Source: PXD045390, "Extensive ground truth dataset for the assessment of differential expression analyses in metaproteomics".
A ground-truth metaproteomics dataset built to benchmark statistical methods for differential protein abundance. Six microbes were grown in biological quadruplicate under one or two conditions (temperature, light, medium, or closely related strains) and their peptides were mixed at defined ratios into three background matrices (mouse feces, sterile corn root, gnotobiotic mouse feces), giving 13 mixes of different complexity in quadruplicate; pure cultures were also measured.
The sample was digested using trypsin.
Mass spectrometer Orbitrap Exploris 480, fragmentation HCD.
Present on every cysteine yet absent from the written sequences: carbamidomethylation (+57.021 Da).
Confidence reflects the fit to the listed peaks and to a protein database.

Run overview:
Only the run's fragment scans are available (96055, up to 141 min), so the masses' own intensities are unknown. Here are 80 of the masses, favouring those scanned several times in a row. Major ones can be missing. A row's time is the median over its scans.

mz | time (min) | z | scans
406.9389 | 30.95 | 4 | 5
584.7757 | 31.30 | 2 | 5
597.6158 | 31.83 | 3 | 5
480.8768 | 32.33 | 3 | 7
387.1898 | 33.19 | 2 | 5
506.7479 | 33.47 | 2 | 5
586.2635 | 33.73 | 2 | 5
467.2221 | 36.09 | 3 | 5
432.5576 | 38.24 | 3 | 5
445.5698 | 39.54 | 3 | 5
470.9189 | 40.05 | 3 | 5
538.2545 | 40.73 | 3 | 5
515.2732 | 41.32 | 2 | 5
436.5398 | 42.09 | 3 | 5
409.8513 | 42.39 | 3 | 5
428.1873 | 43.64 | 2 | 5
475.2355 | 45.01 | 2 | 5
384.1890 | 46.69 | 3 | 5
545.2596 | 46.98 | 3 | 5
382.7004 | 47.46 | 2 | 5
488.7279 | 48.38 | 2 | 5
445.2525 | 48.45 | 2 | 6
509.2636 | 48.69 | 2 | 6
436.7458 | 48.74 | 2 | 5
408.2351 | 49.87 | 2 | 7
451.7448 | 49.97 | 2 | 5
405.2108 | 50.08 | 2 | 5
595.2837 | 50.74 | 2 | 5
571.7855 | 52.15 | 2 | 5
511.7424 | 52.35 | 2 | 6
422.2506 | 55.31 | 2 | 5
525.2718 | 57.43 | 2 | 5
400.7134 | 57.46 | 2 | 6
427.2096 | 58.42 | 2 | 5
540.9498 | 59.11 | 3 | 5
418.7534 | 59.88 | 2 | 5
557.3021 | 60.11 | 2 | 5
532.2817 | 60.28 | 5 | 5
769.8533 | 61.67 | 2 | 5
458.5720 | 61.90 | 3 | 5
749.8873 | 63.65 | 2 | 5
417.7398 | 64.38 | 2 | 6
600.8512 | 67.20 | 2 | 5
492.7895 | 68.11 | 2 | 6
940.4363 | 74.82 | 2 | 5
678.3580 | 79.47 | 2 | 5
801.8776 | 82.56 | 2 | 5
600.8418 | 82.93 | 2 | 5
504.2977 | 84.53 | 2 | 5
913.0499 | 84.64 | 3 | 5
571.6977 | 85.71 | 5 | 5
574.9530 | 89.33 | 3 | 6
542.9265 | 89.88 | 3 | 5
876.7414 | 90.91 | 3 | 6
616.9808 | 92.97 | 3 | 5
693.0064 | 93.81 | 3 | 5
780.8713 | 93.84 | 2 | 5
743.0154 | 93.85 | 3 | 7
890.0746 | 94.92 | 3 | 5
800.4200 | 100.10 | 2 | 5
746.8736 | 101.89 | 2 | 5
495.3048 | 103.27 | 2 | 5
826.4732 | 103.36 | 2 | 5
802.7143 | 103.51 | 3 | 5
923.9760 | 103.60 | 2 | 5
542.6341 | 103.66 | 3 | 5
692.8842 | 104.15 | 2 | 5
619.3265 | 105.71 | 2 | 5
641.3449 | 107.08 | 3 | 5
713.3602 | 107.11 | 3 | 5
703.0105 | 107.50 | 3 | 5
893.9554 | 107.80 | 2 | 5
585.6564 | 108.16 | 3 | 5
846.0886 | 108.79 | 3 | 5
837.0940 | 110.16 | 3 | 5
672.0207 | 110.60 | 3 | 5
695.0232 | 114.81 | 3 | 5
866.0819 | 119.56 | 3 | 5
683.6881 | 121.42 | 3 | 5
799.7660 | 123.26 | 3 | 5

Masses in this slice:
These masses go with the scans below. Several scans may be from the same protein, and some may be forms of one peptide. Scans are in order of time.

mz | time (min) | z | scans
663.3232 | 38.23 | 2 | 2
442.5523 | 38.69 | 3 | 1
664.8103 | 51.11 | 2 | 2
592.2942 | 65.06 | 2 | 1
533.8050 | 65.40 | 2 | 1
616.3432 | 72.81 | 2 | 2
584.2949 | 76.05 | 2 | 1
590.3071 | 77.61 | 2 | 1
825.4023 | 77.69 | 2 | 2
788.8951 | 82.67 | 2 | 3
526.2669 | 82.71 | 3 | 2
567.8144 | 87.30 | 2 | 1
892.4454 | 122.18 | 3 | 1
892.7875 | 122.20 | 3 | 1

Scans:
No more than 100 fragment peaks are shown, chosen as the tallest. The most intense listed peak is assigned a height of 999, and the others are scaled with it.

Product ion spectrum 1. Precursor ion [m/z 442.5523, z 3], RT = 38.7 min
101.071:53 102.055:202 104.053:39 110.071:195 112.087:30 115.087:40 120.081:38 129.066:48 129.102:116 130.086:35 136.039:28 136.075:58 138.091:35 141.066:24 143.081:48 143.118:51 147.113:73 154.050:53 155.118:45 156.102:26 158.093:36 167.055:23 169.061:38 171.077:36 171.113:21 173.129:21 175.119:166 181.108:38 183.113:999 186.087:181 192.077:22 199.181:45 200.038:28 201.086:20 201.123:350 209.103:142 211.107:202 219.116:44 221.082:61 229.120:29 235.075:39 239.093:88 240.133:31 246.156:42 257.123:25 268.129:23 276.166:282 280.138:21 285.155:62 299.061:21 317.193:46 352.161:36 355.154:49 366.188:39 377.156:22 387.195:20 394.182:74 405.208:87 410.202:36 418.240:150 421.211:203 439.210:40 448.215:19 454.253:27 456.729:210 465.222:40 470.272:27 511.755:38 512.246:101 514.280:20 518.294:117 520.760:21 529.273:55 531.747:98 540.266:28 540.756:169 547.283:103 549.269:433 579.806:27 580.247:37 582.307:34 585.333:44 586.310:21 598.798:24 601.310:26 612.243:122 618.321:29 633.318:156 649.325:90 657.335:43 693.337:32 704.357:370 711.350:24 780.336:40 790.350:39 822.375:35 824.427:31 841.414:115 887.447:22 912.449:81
Peak assignments:
175.119,y1 +R
276.166,y2 +T
405.208,y3 +E
518.294,y4 +L
633.318,y5 +D
704.357,y6 +A
841.414,y7 +H
421.211,y7++
912.449,y8 +A
456.729,y8++
520.760,y9++ +Q
549.269,y10++ +G
598.798,y11++ +V
229.120,b2 +EV
693.337,b7
158.093,y1-NH3
387.195,y3-H2O
448.215,y8-NH3++
511.755,y9-H2O++
512.246,y9-NH3++
540.266,y10-H2O++
540.756,y10-NH3++
211.107,b2-H2O
268.129,b3-H2O
790.350,b8-H2O
102.055,a1
201.123,a2
181.108,internal AH-CO
186.087,internal GQ
209.103,internal AH
257.123,internal GQA
280.138,internal AHA
285.155,internal VGQ
394.182,internal GQAH
101.071,imm. Q
110.071,imm. H
112.087,imm. R-NH3
Rank 1: EVGQAHADLETR
Certainty: very high
Protein: Quinone oxidoreductase (qor1, Q1MGQ8, Rhizobium johnstonii)

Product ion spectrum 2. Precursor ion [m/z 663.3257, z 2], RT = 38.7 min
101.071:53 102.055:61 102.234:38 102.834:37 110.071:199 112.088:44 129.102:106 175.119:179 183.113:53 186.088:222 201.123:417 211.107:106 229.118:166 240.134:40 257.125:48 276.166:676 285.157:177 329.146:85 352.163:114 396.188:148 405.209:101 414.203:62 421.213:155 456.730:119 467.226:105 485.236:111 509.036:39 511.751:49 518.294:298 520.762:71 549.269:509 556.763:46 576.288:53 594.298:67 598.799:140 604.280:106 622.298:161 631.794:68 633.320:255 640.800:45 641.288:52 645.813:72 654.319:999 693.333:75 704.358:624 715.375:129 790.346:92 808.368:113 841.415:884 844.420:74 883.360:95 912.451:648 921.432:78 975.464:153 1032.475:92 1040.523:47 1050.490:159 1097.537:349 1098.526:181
Same neutral mass as scan 1, at another charge and at about the same time. Recurring here: that scan's y6, y7, y7++, y8, y8++, y9++, y10++ and y11++.
Peak assignments:
175.119,y1 +R
276.166,y2 +T
405.209,y3 +E
518.294,y4 +L
633.320,y5 +D
704.358,y6 +A
841.415,y7 +H
421.213,y7++
912.451,y8 +A
456.730,y8++
1040.523,y9 +Q
520.762,y9++
1097.537,y10 +G
549.269,y10++
598.799,y11++ +V
229.118,b2 +EV
414.203,b4 +GQ
485.236,b5 +A
622.298,b6 +H
693.333,b7 +A
808.368,b8 +D
921.432,b9 +L
1050.490,b10 +E
511.751,y9-H2O++
211.107,b2-H2O
396.188,b4-H2O
467.226,b5-H2O
604.280,b6-H2O
790.346,b8-H2O
1032.475,b10-H2O
102.055,a1
201.123,a2
594.298,a6
654.319,precursor-H2O++
186.088,internal GQ
257.125,internal GQA
285.157,internal VGQ
101.071,imm. Q
110.071,imm. H
112.088,imm. R-NH3
Rank 1: EVGQAHADLETR
Certainty: very high
Protein: Quinone oxidoreductase (qor1, Q1MGQ8, Rhizobium johnstonii)

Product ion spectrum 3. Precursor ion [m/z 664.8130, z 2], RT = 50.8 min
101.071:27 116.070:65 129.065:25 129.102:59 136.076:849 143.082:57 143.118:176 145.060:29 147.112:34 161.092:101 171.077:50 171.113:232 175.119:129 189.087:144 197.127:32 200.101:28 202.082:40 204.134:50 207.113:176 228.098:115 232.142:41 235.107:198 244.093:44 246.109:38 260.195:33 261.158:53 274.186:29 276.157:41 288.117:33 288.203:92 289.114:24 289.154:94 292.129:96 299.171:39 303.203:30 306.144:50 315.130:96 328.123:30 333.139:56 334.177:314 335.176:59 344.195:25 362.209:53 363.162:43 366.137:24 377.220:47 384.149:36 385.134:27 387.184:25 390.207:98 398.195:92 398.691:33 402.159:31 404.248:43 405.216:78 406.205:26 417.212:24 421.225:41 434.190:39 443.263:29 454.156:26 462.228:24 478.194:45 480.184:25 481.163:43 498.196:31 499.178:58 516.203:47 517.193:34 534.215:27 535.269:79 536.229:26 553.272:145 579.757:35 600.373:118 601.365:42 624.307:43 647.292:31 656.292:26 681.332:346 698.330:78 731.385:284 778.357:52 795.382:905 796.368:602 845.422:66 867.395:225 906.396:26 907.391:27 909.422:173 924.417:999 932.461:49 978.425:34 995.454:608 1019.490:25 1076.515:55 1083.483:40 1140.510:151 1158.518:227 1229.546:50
Peak assignments:
175.119,y1 +R
232.142,y2 +G
390.207,y4 +SA
553.272,y5 +Y
624.307,y6 +A
681.332,y7 +G
796.368,y8 +D
398.691,y8++
867.395,y9 +A
924.417,y10 +G
995.454,y11 +A
1158.518,y12 +Y
579.757,y12++
1229.546,y13 +A
171.113,b2 +VA
334.177,b3 +Y
405.216,b4 +A
462.228,b5 +G
535.269,y5-H2O
778.357,y8-H2O
906.396,y10-H2O
907.391,y10-NH3
978.425,y11-NH3
1140.510,y12-H2O
143.118,a2
377.220,a4
656.292,precursor-NH3++
101.071,internal AG-CO
129.065,internal AG
200.101,internal AGA
207.113,internal AY-CO
235.107,internal AY
244.093,internal GAD
292.129,internal YAG
306.144,internal AYA
315.130,internal AGAD
136.076,imm. Y
Rank 1: VAYAGADGAYSAGR
Certainty: very high
Protein: Quinone oxidoreductase (qor1, Q1MGQ8, Rhizobium johnstonii)
Likely also present: STGSSNPYNM[Oxidation]VR/2 at m/z 664.80, with b2 189.087, b3 246.109, y2 274.186, b4 333.139, y3 421.225, b6 534.215, y5 698.330, y6 795.382, y7 909.422, y9 1083.483

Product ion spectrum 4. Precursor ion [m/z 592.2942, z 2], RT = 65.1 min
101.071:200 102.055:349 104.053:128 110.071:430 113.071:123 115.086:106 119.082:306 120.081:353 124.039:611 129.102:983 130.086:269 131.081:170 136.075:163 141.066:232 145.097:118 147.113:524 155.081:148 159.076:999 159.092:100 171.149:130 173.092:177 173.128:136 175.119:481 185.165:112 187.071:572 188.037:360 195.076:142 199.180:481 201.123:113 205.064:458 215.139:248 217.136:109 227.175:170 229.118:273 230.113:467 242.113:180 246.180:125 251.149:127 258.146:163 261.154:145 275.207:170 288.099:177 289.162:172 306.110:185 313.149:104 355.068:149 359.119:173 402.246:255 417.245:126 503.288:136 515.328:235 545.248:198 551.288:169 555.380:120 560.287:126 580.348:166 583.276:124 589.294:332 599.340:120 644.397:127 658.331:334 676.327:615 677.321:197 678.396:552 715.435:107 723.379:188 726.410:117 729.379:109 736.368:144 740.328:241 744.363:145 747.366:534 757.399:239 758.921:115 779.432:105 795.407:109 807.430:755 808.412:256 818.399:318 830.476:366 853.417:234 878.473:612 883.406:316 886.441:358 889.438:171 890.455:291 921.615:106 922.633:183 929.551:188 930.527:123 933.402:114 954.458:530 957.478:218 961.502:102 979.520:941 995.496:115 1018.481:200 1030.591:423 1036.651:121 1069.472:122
Peak assignments:
175.119,y1 +R
289.162,y2 +N
402.246,y3 +L
515.328,y4 +L
678.396,y5 +Y
807.430,y6 +E
878.473,y7 +A
979.520,y8 +T
205.064,b2 +GM[Oxidation]
306.110,b3 +T
961.502,y8-H2O
141.066,b2-CH4SO
242.113,b3-CH4SO
288.099,b3-H2O
313.149,b4-CH4SO
102.055,imm. E
104.053,imm. M
136.075,imm. Y
Rank 1: GM[Oxidation]TAEYLLNR
Certainty: very high
Protein: Quinone oxidoreductase (qor1, Q1MGQ8, Rhizobium johnstonii)

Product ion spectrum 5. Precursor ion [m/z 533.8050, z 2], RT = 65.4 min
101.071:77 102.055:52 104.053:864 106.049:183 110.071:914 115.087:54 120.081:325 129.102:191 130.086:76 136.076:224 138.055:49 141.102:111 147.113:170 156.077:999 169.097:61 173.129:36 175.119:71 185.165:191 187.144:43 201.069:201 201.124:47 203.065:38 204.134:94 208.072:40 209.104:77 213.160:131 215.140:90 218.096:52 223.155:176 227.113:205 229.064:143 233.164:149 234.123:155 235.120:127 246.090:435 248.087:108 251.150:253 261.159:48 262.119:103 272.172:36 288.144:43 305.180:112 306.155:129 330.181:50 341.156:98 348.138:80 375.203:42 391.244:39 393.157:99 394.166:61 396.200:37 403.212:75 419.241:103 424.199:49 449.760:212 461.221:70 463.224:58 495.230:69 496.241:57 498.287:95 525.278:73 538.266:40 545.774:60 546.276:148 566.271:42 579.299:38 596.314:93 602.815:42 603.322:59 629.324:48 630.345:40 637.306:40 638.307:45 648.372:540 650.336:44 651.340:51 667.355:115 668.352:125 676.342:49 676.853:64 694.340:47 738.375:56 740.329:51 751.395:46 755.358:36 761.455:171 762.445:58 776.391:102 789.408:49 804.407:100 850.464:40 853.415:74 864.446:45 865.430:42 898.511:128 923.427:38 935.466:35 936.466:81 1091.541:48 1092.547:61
Peak assignments:
147.113,y1 +K
204.134,y2 +G
305.180,y3 +T
648.372,y6 +PFV
761.455,y7 +L
898.511,y8 +H
449.760,y8++
498.287,y9++ +P
169.097,b2 +AP
306.155,b3 +H
419.241,b4 +L
129.102,y1-H2O
130.086,y1-NH3
288.144,b3-H2O
141.102,a2
391.244,a4
110.071,imm. H
120.081,imm. F
Rank 1: APHLPFVTGK
Certainty: very high
Protein: Quinone oxidoreductase (qor1, Q1MGQ8, Rhizobium johnstonii)

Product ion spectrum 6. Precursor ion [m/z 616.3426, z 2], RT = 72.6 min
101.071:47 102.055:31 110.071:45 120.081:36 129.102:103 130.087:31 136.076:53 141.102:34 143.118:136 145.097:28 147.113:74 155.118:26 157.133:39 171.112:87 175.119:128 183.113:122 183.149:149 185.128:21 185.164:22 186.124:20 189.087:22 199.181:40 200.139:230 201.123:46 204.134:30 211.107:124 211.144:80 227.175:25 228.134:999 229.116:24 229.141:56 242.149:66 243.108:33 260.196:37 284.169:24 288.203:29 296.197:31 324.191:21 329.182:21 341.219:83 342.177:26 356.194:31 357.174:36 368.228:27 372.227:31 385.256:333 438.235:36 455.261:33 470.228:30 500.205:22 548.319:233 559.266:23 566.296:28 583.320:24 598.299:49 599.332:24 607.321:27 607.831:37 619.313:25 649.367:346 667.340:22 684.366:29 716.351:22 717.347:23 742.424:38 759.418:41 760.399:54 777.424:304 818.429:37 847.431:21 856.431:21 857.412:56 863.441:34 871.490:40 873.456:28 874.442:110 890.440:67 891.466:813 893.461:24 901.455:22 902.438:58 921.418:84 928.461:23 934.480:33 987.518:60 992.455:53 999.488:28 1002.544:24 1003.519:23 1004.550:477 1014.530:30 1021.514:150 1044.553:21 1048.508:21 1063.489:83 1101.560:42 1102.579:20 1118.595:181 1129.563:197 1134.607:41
Peak assignments:
175.119,y1 +R
288.203,y2 +L
385.256,y3 +P
548.319,y4 +Y
649.367,y5 +T
777.424,y6 +Q
891.466,y7 +N
1004.550,y8 +I
1118.595,y9 +N
228.134,b2 +IN
341.219,b3 +I
455.261,b4 +N
583.320,b5 +Q
684.366,b6 +T
847.431,b7 +Y
368.228,y3-NH3
759.418,y6-H2O
760.399,y6-NH3
873.456,y7-H2O
874.442,y7-NH3
987.518,y8-NH3
1101.560,y9-NH3
211.107,b2-NH3
324.191,b3-NH3
438.235,b4-NH3
566.296,b5-NH3
667.340,b6-NH3
200.139,a2
607.831,precursor-NH3++
183.149,internal PL-CO
211.144,internal PL
243.108,internal NQ
342.177,internal NIN
356.194,internal INQ
101.071,imm. Q
136.076,imm. Y
Rank 1: ININQTYPLR
Certainty: very high
Protein: Quinone oxidoreductase (qor1, Q1MGQ8, Rhizobium johnstonii)
Likely also present: AVAAGMNPM[Oxidation]DLK/2 at m/z 617.30, with y1 147.113, b2 171.112, b3 242.149, y2 260.196, y5 619.313, y8 921.418, y9 992.455, y10 1063.489

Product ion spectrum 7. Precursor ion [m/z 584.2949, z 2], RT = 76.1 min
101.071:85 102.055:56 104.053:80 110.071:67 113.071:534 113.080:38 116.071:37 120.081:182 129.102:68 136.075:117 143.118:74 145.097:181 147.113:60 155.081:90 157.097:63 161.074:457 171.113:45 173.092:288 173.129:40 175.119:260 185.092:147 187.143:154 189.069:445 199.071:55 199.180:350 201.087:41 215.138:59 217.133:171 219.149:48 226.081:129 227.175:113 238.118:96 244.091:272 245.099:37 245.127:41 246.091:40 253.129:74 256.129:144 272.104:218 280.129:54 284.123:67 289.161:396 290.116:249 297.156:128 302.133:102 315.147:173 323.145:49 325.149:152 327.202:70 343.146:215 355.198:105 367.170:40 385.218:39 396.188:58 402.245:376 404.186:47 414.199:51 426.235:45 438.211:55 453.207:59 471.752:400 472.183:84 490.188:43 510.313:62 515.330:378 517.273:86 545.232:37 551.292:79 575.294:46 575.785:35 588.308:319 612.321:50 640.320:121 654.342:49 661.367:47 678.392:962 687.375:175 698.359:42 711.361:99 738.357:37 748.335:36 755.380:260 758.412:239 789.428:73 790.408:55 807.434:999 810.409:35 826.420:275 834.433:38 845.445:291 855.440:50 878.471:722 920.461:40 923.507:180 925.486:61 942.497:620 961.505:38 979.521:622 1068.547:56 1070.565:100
Compared with scan 4, the neutral mass is about 16.00 Da lighter. Shared peaks include scan 4's y1, y2, y3, y4, y5, y6, y7 and y8. Moved by the same mass: that scan's b2 to 189.069, b3 to 290.116.
Peak assignments:
175.119,y1 +R
289.161,y2 +N
402.245,y3 +L
515.330,y4 +L
678.392,y5 +Y
807.434,y6 +E
878.471,y7 +A
979.521,y8 +T
189.069,b2 +GM
290.116,b3 +T
385.218,y3-NH3
661.367,y5-NH3
789.428,y6-H2O
790.408,y6-NH3
961.505,y8-H2O
272.104,b3-H2O
343.146,b4-H2O
472.183,b5-H2O
748.335,b7-H2O
161.074,a2
575.294,precursor-H2O++
575.785,precursor-NH3++
145.097,internal TA-CO
155.081,internal TA-H2O
173.092,internal TA
199.180,internal LL-CO
201.087,internal AE
227.175,internal LL
284.123,internal TAE-H2O
302.133,internal TAE
102.055,imm. E
104.053,imm. M
136.075,imm. Y
Rank 1: GMTAEYLLNR
Certainty: very high
Protein: Quinone oxidoreductase (qor1, Q1MGQ8, Rhizobium johnstonii)
Likely also present: ENVAGFIANHP/2 at m/z 584.79, with y1 116.071, b2 244.091, y2 253.129, y3 367.170, b4 414.199, y4 438.211, y5 551.292, y6 698.359, y7 755.380, y8 826.420, y9 925.486

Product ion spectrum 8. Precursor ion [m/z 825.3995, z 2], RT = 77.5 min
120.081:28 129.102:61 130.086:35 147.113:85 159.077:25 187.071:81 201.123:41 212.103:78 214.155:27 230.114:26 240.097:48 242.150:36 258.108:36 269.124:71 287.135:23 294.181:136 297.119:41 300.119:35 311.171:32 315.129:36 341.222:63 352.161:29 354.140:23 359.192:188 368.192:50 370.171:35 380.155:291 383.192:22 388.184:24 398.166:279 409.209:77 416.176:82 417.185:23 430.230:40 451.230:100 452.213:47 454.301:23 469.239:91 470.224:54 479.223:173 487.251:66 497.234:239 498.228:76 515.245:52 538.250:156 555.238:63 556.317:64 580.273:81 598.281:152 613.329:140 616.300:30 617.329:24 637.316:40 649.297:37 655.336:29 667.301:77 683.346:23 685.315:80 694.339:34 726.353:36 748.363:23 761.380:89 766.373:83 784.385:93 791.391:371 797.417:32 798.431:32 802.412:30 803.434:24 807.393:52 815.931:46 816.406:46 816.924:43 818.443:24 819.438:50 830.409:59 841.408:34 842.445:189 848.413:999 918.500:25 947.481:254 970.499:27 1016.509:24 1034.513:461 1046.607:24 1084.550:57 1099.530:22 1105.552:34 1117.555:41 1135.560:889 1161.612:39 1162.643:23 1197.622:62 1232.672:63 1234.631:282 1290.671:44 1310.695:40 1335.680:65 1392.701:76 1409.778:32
Peak assignments:
147.113,y1 +K
294.181,y2 +F
409.209,y3 +D
538.250,y4 +E
637.316,y5 +V
694.339,y6 +G
791.391,y7 +P
848.413,y8 +G
947.481,y9 +V
1034.513,y10 +S
1135.560,y11 +T
1234.631,y12 +V
1335.680,y13 +T
1392.701,y14 +G
187.071,b2 +EG
258.108,b3 +A
315.129,b4 +G
416.176,b5 +T
515.245,b6 +V
129.102,y1-H2O
130.086,y1-NH3
830.409,y8-H2O
1016.509,y10-H2O
1117.555,y11-H2O
240.097,b3-H2O
297.119,b4-H2O
398.166,b5-H2O
497.234,b6-H2O
598.281,b7-H2O
685.315,b8-H2O
784.385,b9-H2O
841.408,b10-H2O
159.077,a2
230.114,a3
287.135,a4
388.184,a5
487.251,a6
201.123,internal TV
212.103,internal GPG
311.171,internal VGPG
383.192,internal PGVE
120.081,imm. F
Rank 1: EGAGTVTSVGPGVEDFK
Certainty: very high
Protein: Quinone oxidoreductase (qor1, Q1MGQ8, Rhizobium johnstonii)
Likely also present: ESTVADKVGFALAPDK/2 at m/z 824.43, with y3 359.192, y4 430.230, y8 818.443, b11 1105.552

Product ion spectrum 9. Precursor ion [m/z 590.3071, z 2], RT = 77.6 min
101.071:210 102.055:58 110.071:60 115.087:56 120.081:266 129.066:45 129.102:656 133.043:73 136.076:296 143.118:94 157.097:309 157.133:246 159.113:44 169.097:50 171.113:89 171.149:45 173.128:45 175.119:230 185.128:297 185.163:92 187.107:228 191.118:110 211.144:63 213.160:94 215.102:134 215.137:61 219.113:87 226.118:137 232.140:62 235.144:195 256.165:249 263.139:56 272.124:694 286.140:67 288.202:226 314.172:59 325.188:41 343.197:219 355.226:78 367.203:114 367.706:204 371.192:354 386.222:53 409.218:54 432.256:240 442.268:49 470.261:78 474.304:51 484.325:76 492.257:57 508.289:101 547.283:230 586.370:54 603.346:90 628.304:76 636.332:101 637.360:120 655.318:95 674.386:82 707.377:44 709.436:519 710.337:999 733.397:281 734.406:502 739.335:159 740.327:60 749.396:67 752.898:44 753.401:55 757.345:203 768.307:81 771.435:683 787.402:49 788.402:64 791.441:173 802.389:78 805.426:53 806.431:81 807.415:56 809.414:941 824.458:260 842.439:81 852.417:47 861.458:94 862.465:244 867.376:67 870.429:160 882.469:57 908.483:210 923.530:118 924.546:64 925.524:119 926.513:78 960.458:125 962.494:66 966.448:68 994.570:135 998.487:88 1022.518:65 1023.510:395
Peak assignments:
175.119,y1 +R
232.140,y2 +G
432.256,y4 +SI
547.283,y5 +D
809.414,y7 +VY
908.483,y8 +V
1023.510,y9 +D
157.097,b2 +GV
272.124,b3 +D
371.192,b4 +V
470.261,b5 +V
129.102,a2
343.197,a4
442.268,a5
314.172,internal VDV
136.076,imm. Y
Rank 1: GVDVVYDSIGR
Certainty: very high
Protein: Quinone oxidoreductase (qor1, Q1MGQ8, Rhizobium johnstonii)
Likely also present: ALAVDPQPVLR/2 at m/z 589.85, with b2 185.128, b3 256.165, y2 288.202, y4 484.325, y6 709.436, y7 824.458, y8 923.530, y9 994.570

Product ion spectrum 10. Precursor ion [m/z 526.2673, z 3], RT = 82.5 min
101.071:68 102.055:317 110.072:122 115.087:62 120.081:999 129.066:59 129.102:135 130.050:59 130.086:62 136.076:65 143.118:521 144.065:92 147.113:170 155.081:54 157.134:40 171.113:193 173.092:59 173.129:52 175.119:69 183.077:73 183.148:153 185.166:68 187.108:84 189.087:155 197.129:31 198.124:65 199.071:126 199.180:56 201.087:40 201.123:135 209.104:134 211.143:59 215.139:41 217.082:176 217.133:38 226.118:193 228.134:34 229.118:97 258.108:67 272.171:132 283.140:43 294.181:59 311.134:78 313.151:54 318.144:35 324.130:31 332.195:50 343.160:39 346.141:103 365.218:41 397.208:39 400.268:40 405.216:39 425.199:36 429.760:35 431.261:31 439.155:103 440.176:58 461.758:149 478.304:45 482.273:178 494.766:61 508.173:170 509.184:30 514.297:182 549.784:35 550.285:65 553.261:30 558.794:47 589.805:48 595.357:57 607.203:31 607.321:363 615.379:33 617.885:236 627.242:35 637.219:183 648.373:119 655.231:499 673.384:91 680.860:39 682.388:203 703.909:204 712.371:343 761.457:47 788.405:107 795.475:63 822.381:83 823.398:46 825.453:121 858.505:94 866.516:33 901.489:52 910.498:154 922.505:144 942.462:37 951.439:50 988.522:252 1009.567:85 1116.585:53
Peak assignments:
175.119,y1 +R
272.171,y2 +P
400.268,y3 +K
673.384,y5 +CL
788.405,y6 +D
901.489,y7 +L
988.522,y8 +S
494.766,y8++
1116.585,y9 +Q
558.794,y9++
607.321,y10++ +P
405.216,y10+++
680.860,y11++ +F
217.082,b2 +DT
549.784,y9-H2O++
550.285,y9-NH3++
199.071,b2-H2O
346.141,b3-H2O
189.087,a2
313.151,internal PQS
101.071,imm. Q
120.081,imm. F
Rank 1: DTFPQSLDCLKPR
Certainty: very high
Protein: Quinone oxidoreductase (qor1, Q1MGQ8, Rhizobium johnstonii)
Likely also present: HADDSEPLSM[Oxidation]LAFK/3 at m/z 526.25, with y1 147.113, b2 209.104, y2 294.181, b3 324.130, y3 365.218, b4 439.155, y4 478.304, b6 655.231, y6 712.371, y7 825.453, y8 922.505

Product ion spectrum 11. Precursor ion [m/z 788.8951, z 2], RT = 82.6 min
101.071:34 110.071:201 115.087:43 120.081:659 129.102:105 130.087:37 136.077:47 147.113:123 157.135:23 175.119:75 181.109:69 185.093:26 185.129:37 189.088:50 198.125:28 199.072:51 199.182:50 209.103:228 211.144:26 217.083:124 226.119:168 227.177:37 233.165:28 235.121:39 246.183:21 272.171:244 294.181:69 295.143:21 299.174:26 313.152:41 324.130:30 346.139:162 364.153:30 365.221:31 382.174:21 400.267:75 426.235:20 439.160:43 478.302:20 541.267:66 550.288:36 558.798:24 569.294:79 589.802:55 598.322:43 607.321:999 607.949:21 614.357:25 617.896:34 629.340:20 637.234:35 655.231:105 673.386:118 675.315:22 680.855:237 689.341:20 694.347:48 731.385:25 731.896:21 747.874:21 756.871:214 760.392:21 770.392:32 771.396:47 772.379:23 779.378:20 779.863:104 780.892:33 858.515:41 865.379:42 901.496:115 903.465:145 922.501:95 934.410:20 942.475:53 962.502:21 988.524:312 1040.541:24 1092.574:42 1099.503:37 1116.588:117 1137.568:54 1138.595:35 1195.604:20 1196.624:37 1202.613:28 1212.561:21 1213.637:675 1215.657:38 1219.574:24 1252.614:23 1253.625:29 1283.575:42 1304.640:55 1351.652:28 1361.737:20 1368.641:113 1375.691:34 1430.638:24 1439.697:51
The same neutral mass as scan 10, at another charge and at about the same time. Shared peaks include that scan's y3, y5, y7, y8, y9, y9++, y10++ and y11++.
Peak assignments:
175.119,y1 +R
272.171,y2 +P
400.267,y3 +K
673.386,y5 +CL
901.496,y7 +LD
988.524,y8 +S
1116.588,y9 +Q
558.798,y9++
1213.637,y10 +P
607.321,y10++
680.855,y11++ +F
731.385,y12++ +T
217.083,b2 +DT
364.153,b3 +F
770.392,y6-H2O
771.396,y6-NH3
550.288,y9-NH3++
1196.624,y10-NH3
598.322,y10-H2O++
199.072,b2-H2O
346.139,b3-H2O
189.088,a2
198.125,internal PQ-CO
226.119,internal PQ
295.143,internal PQS-H2O
313.152,internal PQS
426.235,internal PQSL
541.267,internal PQSLD
101.071,imm. Q
120.081,imm. F
Rank 1: DTFPQSLDCLKPR
Certainty: very high
Protein: Quinone oxidoreductase (qor1, Q1MGQ8, Rhizobium johnstonii)
Likely also present: HADDSEPLSM[Oxidation]LAFK/2 at m/z 788.87, with y1 147.113, b2 209.103, y2 294.181, b3 324.130, y3 365.221, b4 439.160, y4 478.302, b6 655.231, y12 1368.641, b13 1430.638

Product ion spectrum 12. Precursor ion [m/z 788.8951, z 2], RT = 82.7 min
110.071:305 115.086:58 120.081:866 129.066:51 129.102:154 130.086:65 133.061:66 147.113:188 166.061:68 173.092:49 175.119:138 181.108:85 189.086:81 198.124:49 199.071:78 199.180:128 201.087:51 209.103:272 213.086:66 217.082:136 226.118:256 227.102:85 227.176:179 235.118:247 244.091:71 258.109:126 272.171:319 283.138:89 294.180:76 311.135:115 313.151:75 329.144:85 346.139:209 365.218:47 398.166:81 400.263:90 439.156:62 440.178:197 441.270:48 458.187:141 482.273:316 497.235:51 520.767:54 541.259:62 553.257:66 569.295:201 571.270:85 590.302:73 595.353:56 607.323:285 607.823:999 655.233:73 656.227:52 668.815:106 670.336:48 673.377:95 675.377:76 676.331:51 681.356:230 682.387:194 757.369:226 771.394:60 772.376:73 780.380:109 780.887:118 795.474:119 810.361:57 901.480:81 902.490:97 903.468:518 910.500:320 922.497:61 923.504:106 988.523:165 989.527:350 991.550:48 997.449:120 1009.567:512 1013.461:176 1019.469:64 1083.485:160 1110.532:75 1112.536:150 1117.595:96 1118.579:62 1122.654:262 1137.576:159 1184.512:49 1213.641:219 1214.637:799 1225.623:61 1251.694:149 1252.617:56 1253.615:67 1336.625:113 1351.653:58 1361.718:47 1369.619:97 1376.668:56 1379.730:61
The same precursor as scan 11 and at about the same time. The peaks in common include that scan's y1, y2, y3, y5, y7, y8, y10 and y10++.
Peak assignments:
175.119,y1 +R
272.171,y2 +P
400.263,y3 +K
673.377,y5 +CL
901.480,y7 +LD
988.523,y8 +S
1213.641,y10 +PQ
607.323,y10++
217.082,b2 +DT
771.394,y6-NH3
199.071,b2-H2O
346.139,b3-H2O
189.086,a2
780.380,precursor-NH3++
120.081,imm. F
780.887,precursor-NH3++ 13C
Rank 1: DTFPQSLDCLKPR
Certainty: very high
Protein: Quinone oxidoreductase (qor1, Q1MGQ8, Rhizobium johnstonii)
Likely also present: HADDSEPLSM[Oxidation]LAFK/2 at m/z 788.87, with y1 147.113, b2 209.103, y2 294.180, y3 365.218, b4 439.156, b6 655.233, y11 1253.615

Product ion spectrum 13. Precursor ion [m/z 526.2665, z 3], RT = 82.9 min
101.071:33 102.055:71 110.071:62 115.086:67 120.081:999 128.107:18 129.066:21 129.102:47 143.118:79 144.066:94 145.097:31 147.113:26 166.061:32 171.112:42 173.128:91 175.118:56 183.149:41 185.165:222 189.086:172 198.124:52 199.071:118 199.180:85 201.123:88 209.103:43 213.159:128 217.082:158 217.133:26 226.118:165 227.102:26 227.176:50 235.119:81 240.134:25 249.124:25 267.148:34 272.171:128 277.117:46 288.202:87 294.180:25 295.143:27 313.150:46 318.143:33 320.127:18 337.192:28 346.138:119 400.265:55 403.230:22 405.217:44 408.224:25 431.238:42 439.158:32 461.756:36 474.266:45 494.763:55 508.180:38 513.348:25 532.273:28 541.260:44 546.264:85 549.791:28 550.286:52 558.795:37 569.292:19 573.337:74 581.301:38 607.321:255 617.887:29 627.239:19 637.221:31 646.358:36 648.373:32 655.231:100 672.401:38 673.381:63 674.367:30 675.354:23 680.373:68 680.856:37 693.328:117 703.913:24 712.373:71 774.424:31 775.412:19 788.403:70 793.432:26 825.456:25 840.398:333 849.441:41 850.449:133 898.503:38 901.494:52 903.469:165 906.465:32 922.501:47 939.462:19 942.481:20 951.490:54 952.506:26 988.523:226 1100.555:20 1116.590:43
The same neutral mass as scan 11, in a different charge state and at about the same time. Shared peaks include scan 11's y3, y5, y7, y8, y9, y9++, y10++ and y11++.
Peak assignments:
175.118,y1 +R
272.171,y2 +P
400.265,y3 +K
513.348,y4 +L
673.381,y5 +C
337.192,y5++
788.403,y6 +D
901.494,y7 +L
988.523,y8 +S
494.763,y8++
1116.590,y9 +Q
558.795,y9++
607.321,y10++ +P
405.217,y10+++
680.856,y11++ +F
217.082,b2 +DT
549.791,y9-H2O++
550.286,y9-NH3++
199.071,b2-H2O
346.138,b3-H2O
693.328,b12-NH3++
189.086,a2
173.128,internal SL-CO
198.124,internal PQ-CO
201.123,internal SL
226.118,internal PQ
249.124,internal TF
313.150,internal PQS
541.260,internal PQSLD
101.071,imm. Q
120.081,imm. F
Rank 1: DTFPQSLDCLKPR
Certainty: very high
Protein: Quinone oxidoreductase (qor1, Q1MGQ8, Rhizobium johnstonii)
Likely also present: HADDSEPLSM[Oxidation]LAFK/3 at m/z 526.25, with y1 147.113, b2 209.103, y2 294.180, b4 439.158, b6 655.231, y6 712.373, y7 825.456, y8 922.501

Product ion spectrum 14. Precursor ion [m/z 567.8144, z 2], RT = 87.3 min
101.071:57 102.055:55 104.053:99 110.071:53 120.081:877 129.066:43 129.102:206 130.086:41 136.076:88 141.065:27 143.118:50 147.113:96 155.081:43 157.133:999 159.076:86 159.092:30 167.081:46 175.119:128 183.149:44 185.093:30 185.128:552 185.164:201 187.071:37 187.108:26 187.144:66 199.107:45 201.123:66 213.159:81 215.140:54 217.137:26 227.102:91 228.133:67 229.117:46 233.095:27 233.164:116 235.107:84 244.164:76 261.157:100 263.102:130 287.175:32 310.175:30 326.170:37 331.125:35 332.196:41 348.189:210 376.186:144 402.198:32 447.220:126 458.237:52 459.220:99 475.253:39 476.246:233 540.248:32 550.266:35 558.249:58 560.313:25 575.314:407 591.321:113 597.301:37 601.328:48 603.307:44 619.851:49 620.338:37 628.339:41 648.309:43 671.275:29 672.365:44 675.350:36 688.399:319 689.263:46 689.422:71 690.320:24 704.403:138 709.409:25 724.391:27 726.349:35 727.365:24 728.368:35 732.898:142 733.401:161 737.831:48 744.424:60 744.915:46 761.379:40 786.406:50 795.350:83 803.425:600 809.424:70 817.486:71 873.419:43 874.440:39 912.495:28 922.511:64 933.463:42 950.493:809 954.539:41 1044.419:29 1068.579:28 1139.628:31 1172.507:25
Peak assignments:
147.113,y1 +K
261.157,y2 +N
348.189,y3 +S
476.246,y4 +Q
575.314,y5 +V
688.399,y6 +I
803.425,y7 +D
950.493,y8 +F
185.128,b2 +AL
332.196,b3 +F
447.220,b4 +D
560.313,b5 +I
129.102,y1-H2O
130.086,y1-NH3
458.237,y4-H2O
459.220,y4-NH3
786.406,y7-NH3
933.463,y8-NH3
157.133,a2
185.164,internal IV-CO
201.123,internal DI-CO
213.159,internal IV
228.133,internal VQ
229.117,internal DI
235.107,internal FD-CO
263.102,internal FD
376.186,internal LFD
475.253,internal FDIV
101.071,imm. Q
120.081,imm. F
Rank 1: ALFDIVQSNK
Certainty: very high
Protein: Quinone oxidoreductase (qor1, Q1MGQ8, Rhizobium johnstonii)
Likely also present: AGSDVQMIPEVANHLISSGGKR/4 at m/z 567.30, with b2 129.066, y1 175.119, b4 331.125, b6 558.249, y6 591.321, y7 704.403, y8 817.486, y11 1139.628

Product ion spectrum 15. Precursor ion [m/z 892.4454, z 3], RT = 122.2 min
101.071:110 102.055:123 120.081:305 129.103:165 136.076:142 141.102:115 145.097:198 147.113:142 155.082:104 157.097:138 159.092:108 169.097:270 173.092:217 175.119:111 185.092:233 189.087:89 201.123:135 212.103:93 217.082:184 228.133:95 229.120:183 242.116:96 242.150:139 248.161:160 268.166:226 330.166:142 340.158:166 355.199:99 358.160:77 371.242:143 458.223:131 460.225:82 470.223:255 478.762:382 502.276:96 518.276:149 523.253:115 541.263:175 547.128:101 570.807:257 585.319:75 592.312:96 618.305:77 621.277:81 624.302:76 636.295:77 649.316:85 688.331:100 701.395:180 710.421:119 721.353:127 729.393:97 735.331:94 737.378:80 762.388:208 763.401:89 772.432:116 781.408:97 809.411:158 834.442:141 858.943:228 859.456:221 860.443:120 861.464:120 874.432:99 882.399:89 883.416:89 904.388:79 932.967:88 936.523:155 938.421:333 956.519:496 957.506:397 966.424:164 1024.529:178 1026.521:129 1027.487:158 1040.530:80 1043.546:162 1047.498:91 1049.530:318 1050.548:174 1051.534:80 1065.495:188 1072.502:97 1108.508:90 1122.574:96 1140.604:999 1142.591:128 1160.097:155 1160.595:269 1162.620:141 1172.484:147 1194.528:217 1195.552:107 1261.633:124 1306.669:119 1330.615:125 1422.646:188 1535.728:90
Peak assignments:
175.119,y1 +R
701.395,y6
772.432,y7 +A
859.456,y8 +S
956.519,y9 +P
478.762,y9++
1043.546,y10 +S
1140.604,y11 +P
570.807,y11++
541.263,b6
688.331,b7 +F
966.424,b9 +DY
1065.495,b10 +V
1194.528,b11 +E
1422.646,b13 +ID
1535.728,b14 +L
1026.521,y10-NH3
523.253,b6-H2O
938.421,a9
212.103,internal GGP
358.160,internal EID
101.071,imm. Q
102.055,imm. E
120.081,imm. F
136.076,imm. Y
Rank 1: TGGPEVFDYVEIDLPSPSAGEVQIR
Certainty: very high
Protein: Quinone oxidoreductase (qor1, Q1MGQ8, Rhizobium johnstonii)

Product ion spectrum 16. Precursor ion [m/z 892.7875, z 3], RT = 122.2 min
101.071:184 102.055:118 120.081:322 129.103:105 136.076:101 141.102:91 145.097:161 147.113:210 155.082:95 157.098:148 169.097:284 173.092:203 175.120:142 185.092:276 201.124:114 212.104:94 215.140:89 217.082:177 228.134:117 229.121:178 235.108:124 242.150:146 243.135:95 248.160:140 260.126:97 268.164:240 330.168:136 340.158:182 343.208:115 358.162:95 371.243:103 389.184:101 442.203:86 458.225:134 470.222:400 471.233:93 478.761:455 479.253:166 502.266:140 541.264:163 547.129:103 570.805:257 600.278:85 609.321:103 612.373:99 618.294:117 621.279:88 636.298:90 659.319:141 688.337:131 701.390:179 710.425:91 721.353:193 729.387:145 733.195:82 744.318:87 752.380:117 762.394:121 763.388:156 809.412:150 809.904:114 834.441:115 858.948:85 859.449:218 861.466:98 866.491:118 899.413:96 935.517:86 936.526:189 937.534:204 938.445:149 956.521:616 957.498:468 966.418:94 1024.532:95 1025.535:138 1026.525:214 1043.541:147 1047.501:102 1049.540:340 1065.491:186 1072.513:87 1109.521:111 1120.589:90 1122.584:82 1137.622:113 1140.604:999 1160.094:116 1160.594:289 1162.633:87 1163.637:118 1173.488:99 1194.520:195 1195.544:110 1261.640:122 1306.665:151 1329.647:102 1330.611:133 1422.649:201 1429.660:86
Peak assignments:
175.120,y1 +R
701.390,y6
859.449,y8 +SA
956.521,y9 +P
478.761,y9++
1043.541,y10 +S
1140.604,y11 +P
570.805,y11++
541.264,b6
688.337,b7 +F
966.418,b9 +DY
1065.491,b10 +V
1194.520,b11 +E
1422.649,b13 +ID
1025.535,y10-H2O
1026.525,y10-NH3
1122.584,y11-H2O
212.104,internal GGP
358.162,internal EID
101.071,imm. Q
102.055,imm. E
120.081,imm. F
136.076,imm. Y
Rank 1: TGGPEVFDYVEIDLPSPSAGEVQIR via the M+1 peak
Certainty: high
Protein: Quinone oxidoreductase (qor1, Q1MGQ8, Rhizobium johnstonii)

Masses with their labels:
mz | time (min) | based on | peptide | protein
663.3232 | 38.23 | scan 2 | EVGQAHADLETR | qor1
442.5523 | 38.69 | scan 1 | EVGQAHADLETR | qor1
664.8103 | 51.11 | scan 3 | VAYAGADGAYSAGR | qor1
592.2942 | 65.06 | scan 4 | GM[Oxidation]TAEYLLNR | qor1
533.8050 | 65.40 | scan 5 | APHLPFVTGK | qor1
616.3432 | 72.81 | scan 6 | ININQTYPLR | qor1
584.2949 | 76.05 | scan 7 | GMTAEYLLNR | qor1
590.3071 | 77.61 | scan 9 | GVDVVYDSIGR | qor1
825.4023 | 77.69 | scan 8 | EGAGTVTSVGPGVEDFK | qor1
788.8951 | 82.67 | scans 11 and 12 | DTFPQSLDCLKPR | qor1
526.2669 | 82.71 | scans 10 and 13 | DTFPQSLDCLKPR | qor1
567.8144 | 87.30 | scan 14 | ALFDIVQSNK | qor1
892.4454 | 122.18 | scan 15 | TGGPEVFDYVEIDLPSPSAGEVQIR | qor1
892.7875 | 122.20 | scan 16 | TGGPEVFDYVEIDLPSPSAGEVQIR via the M+1 peak | qor1

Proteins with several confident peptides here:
- Scans 1, 2, 3, 4, 5, 6, 7, 8, 9, 10, 11, 12, 13, 14, 15 and 16: 10 peptides of Quinone oxidoreductase (qor1, Q1MGQ8, Rhizobium johnstonii). These scans cover residues 12-36, 56-82, 87-100, 126-135, 210-233, 283-292 and 295-316 of its 326 residues.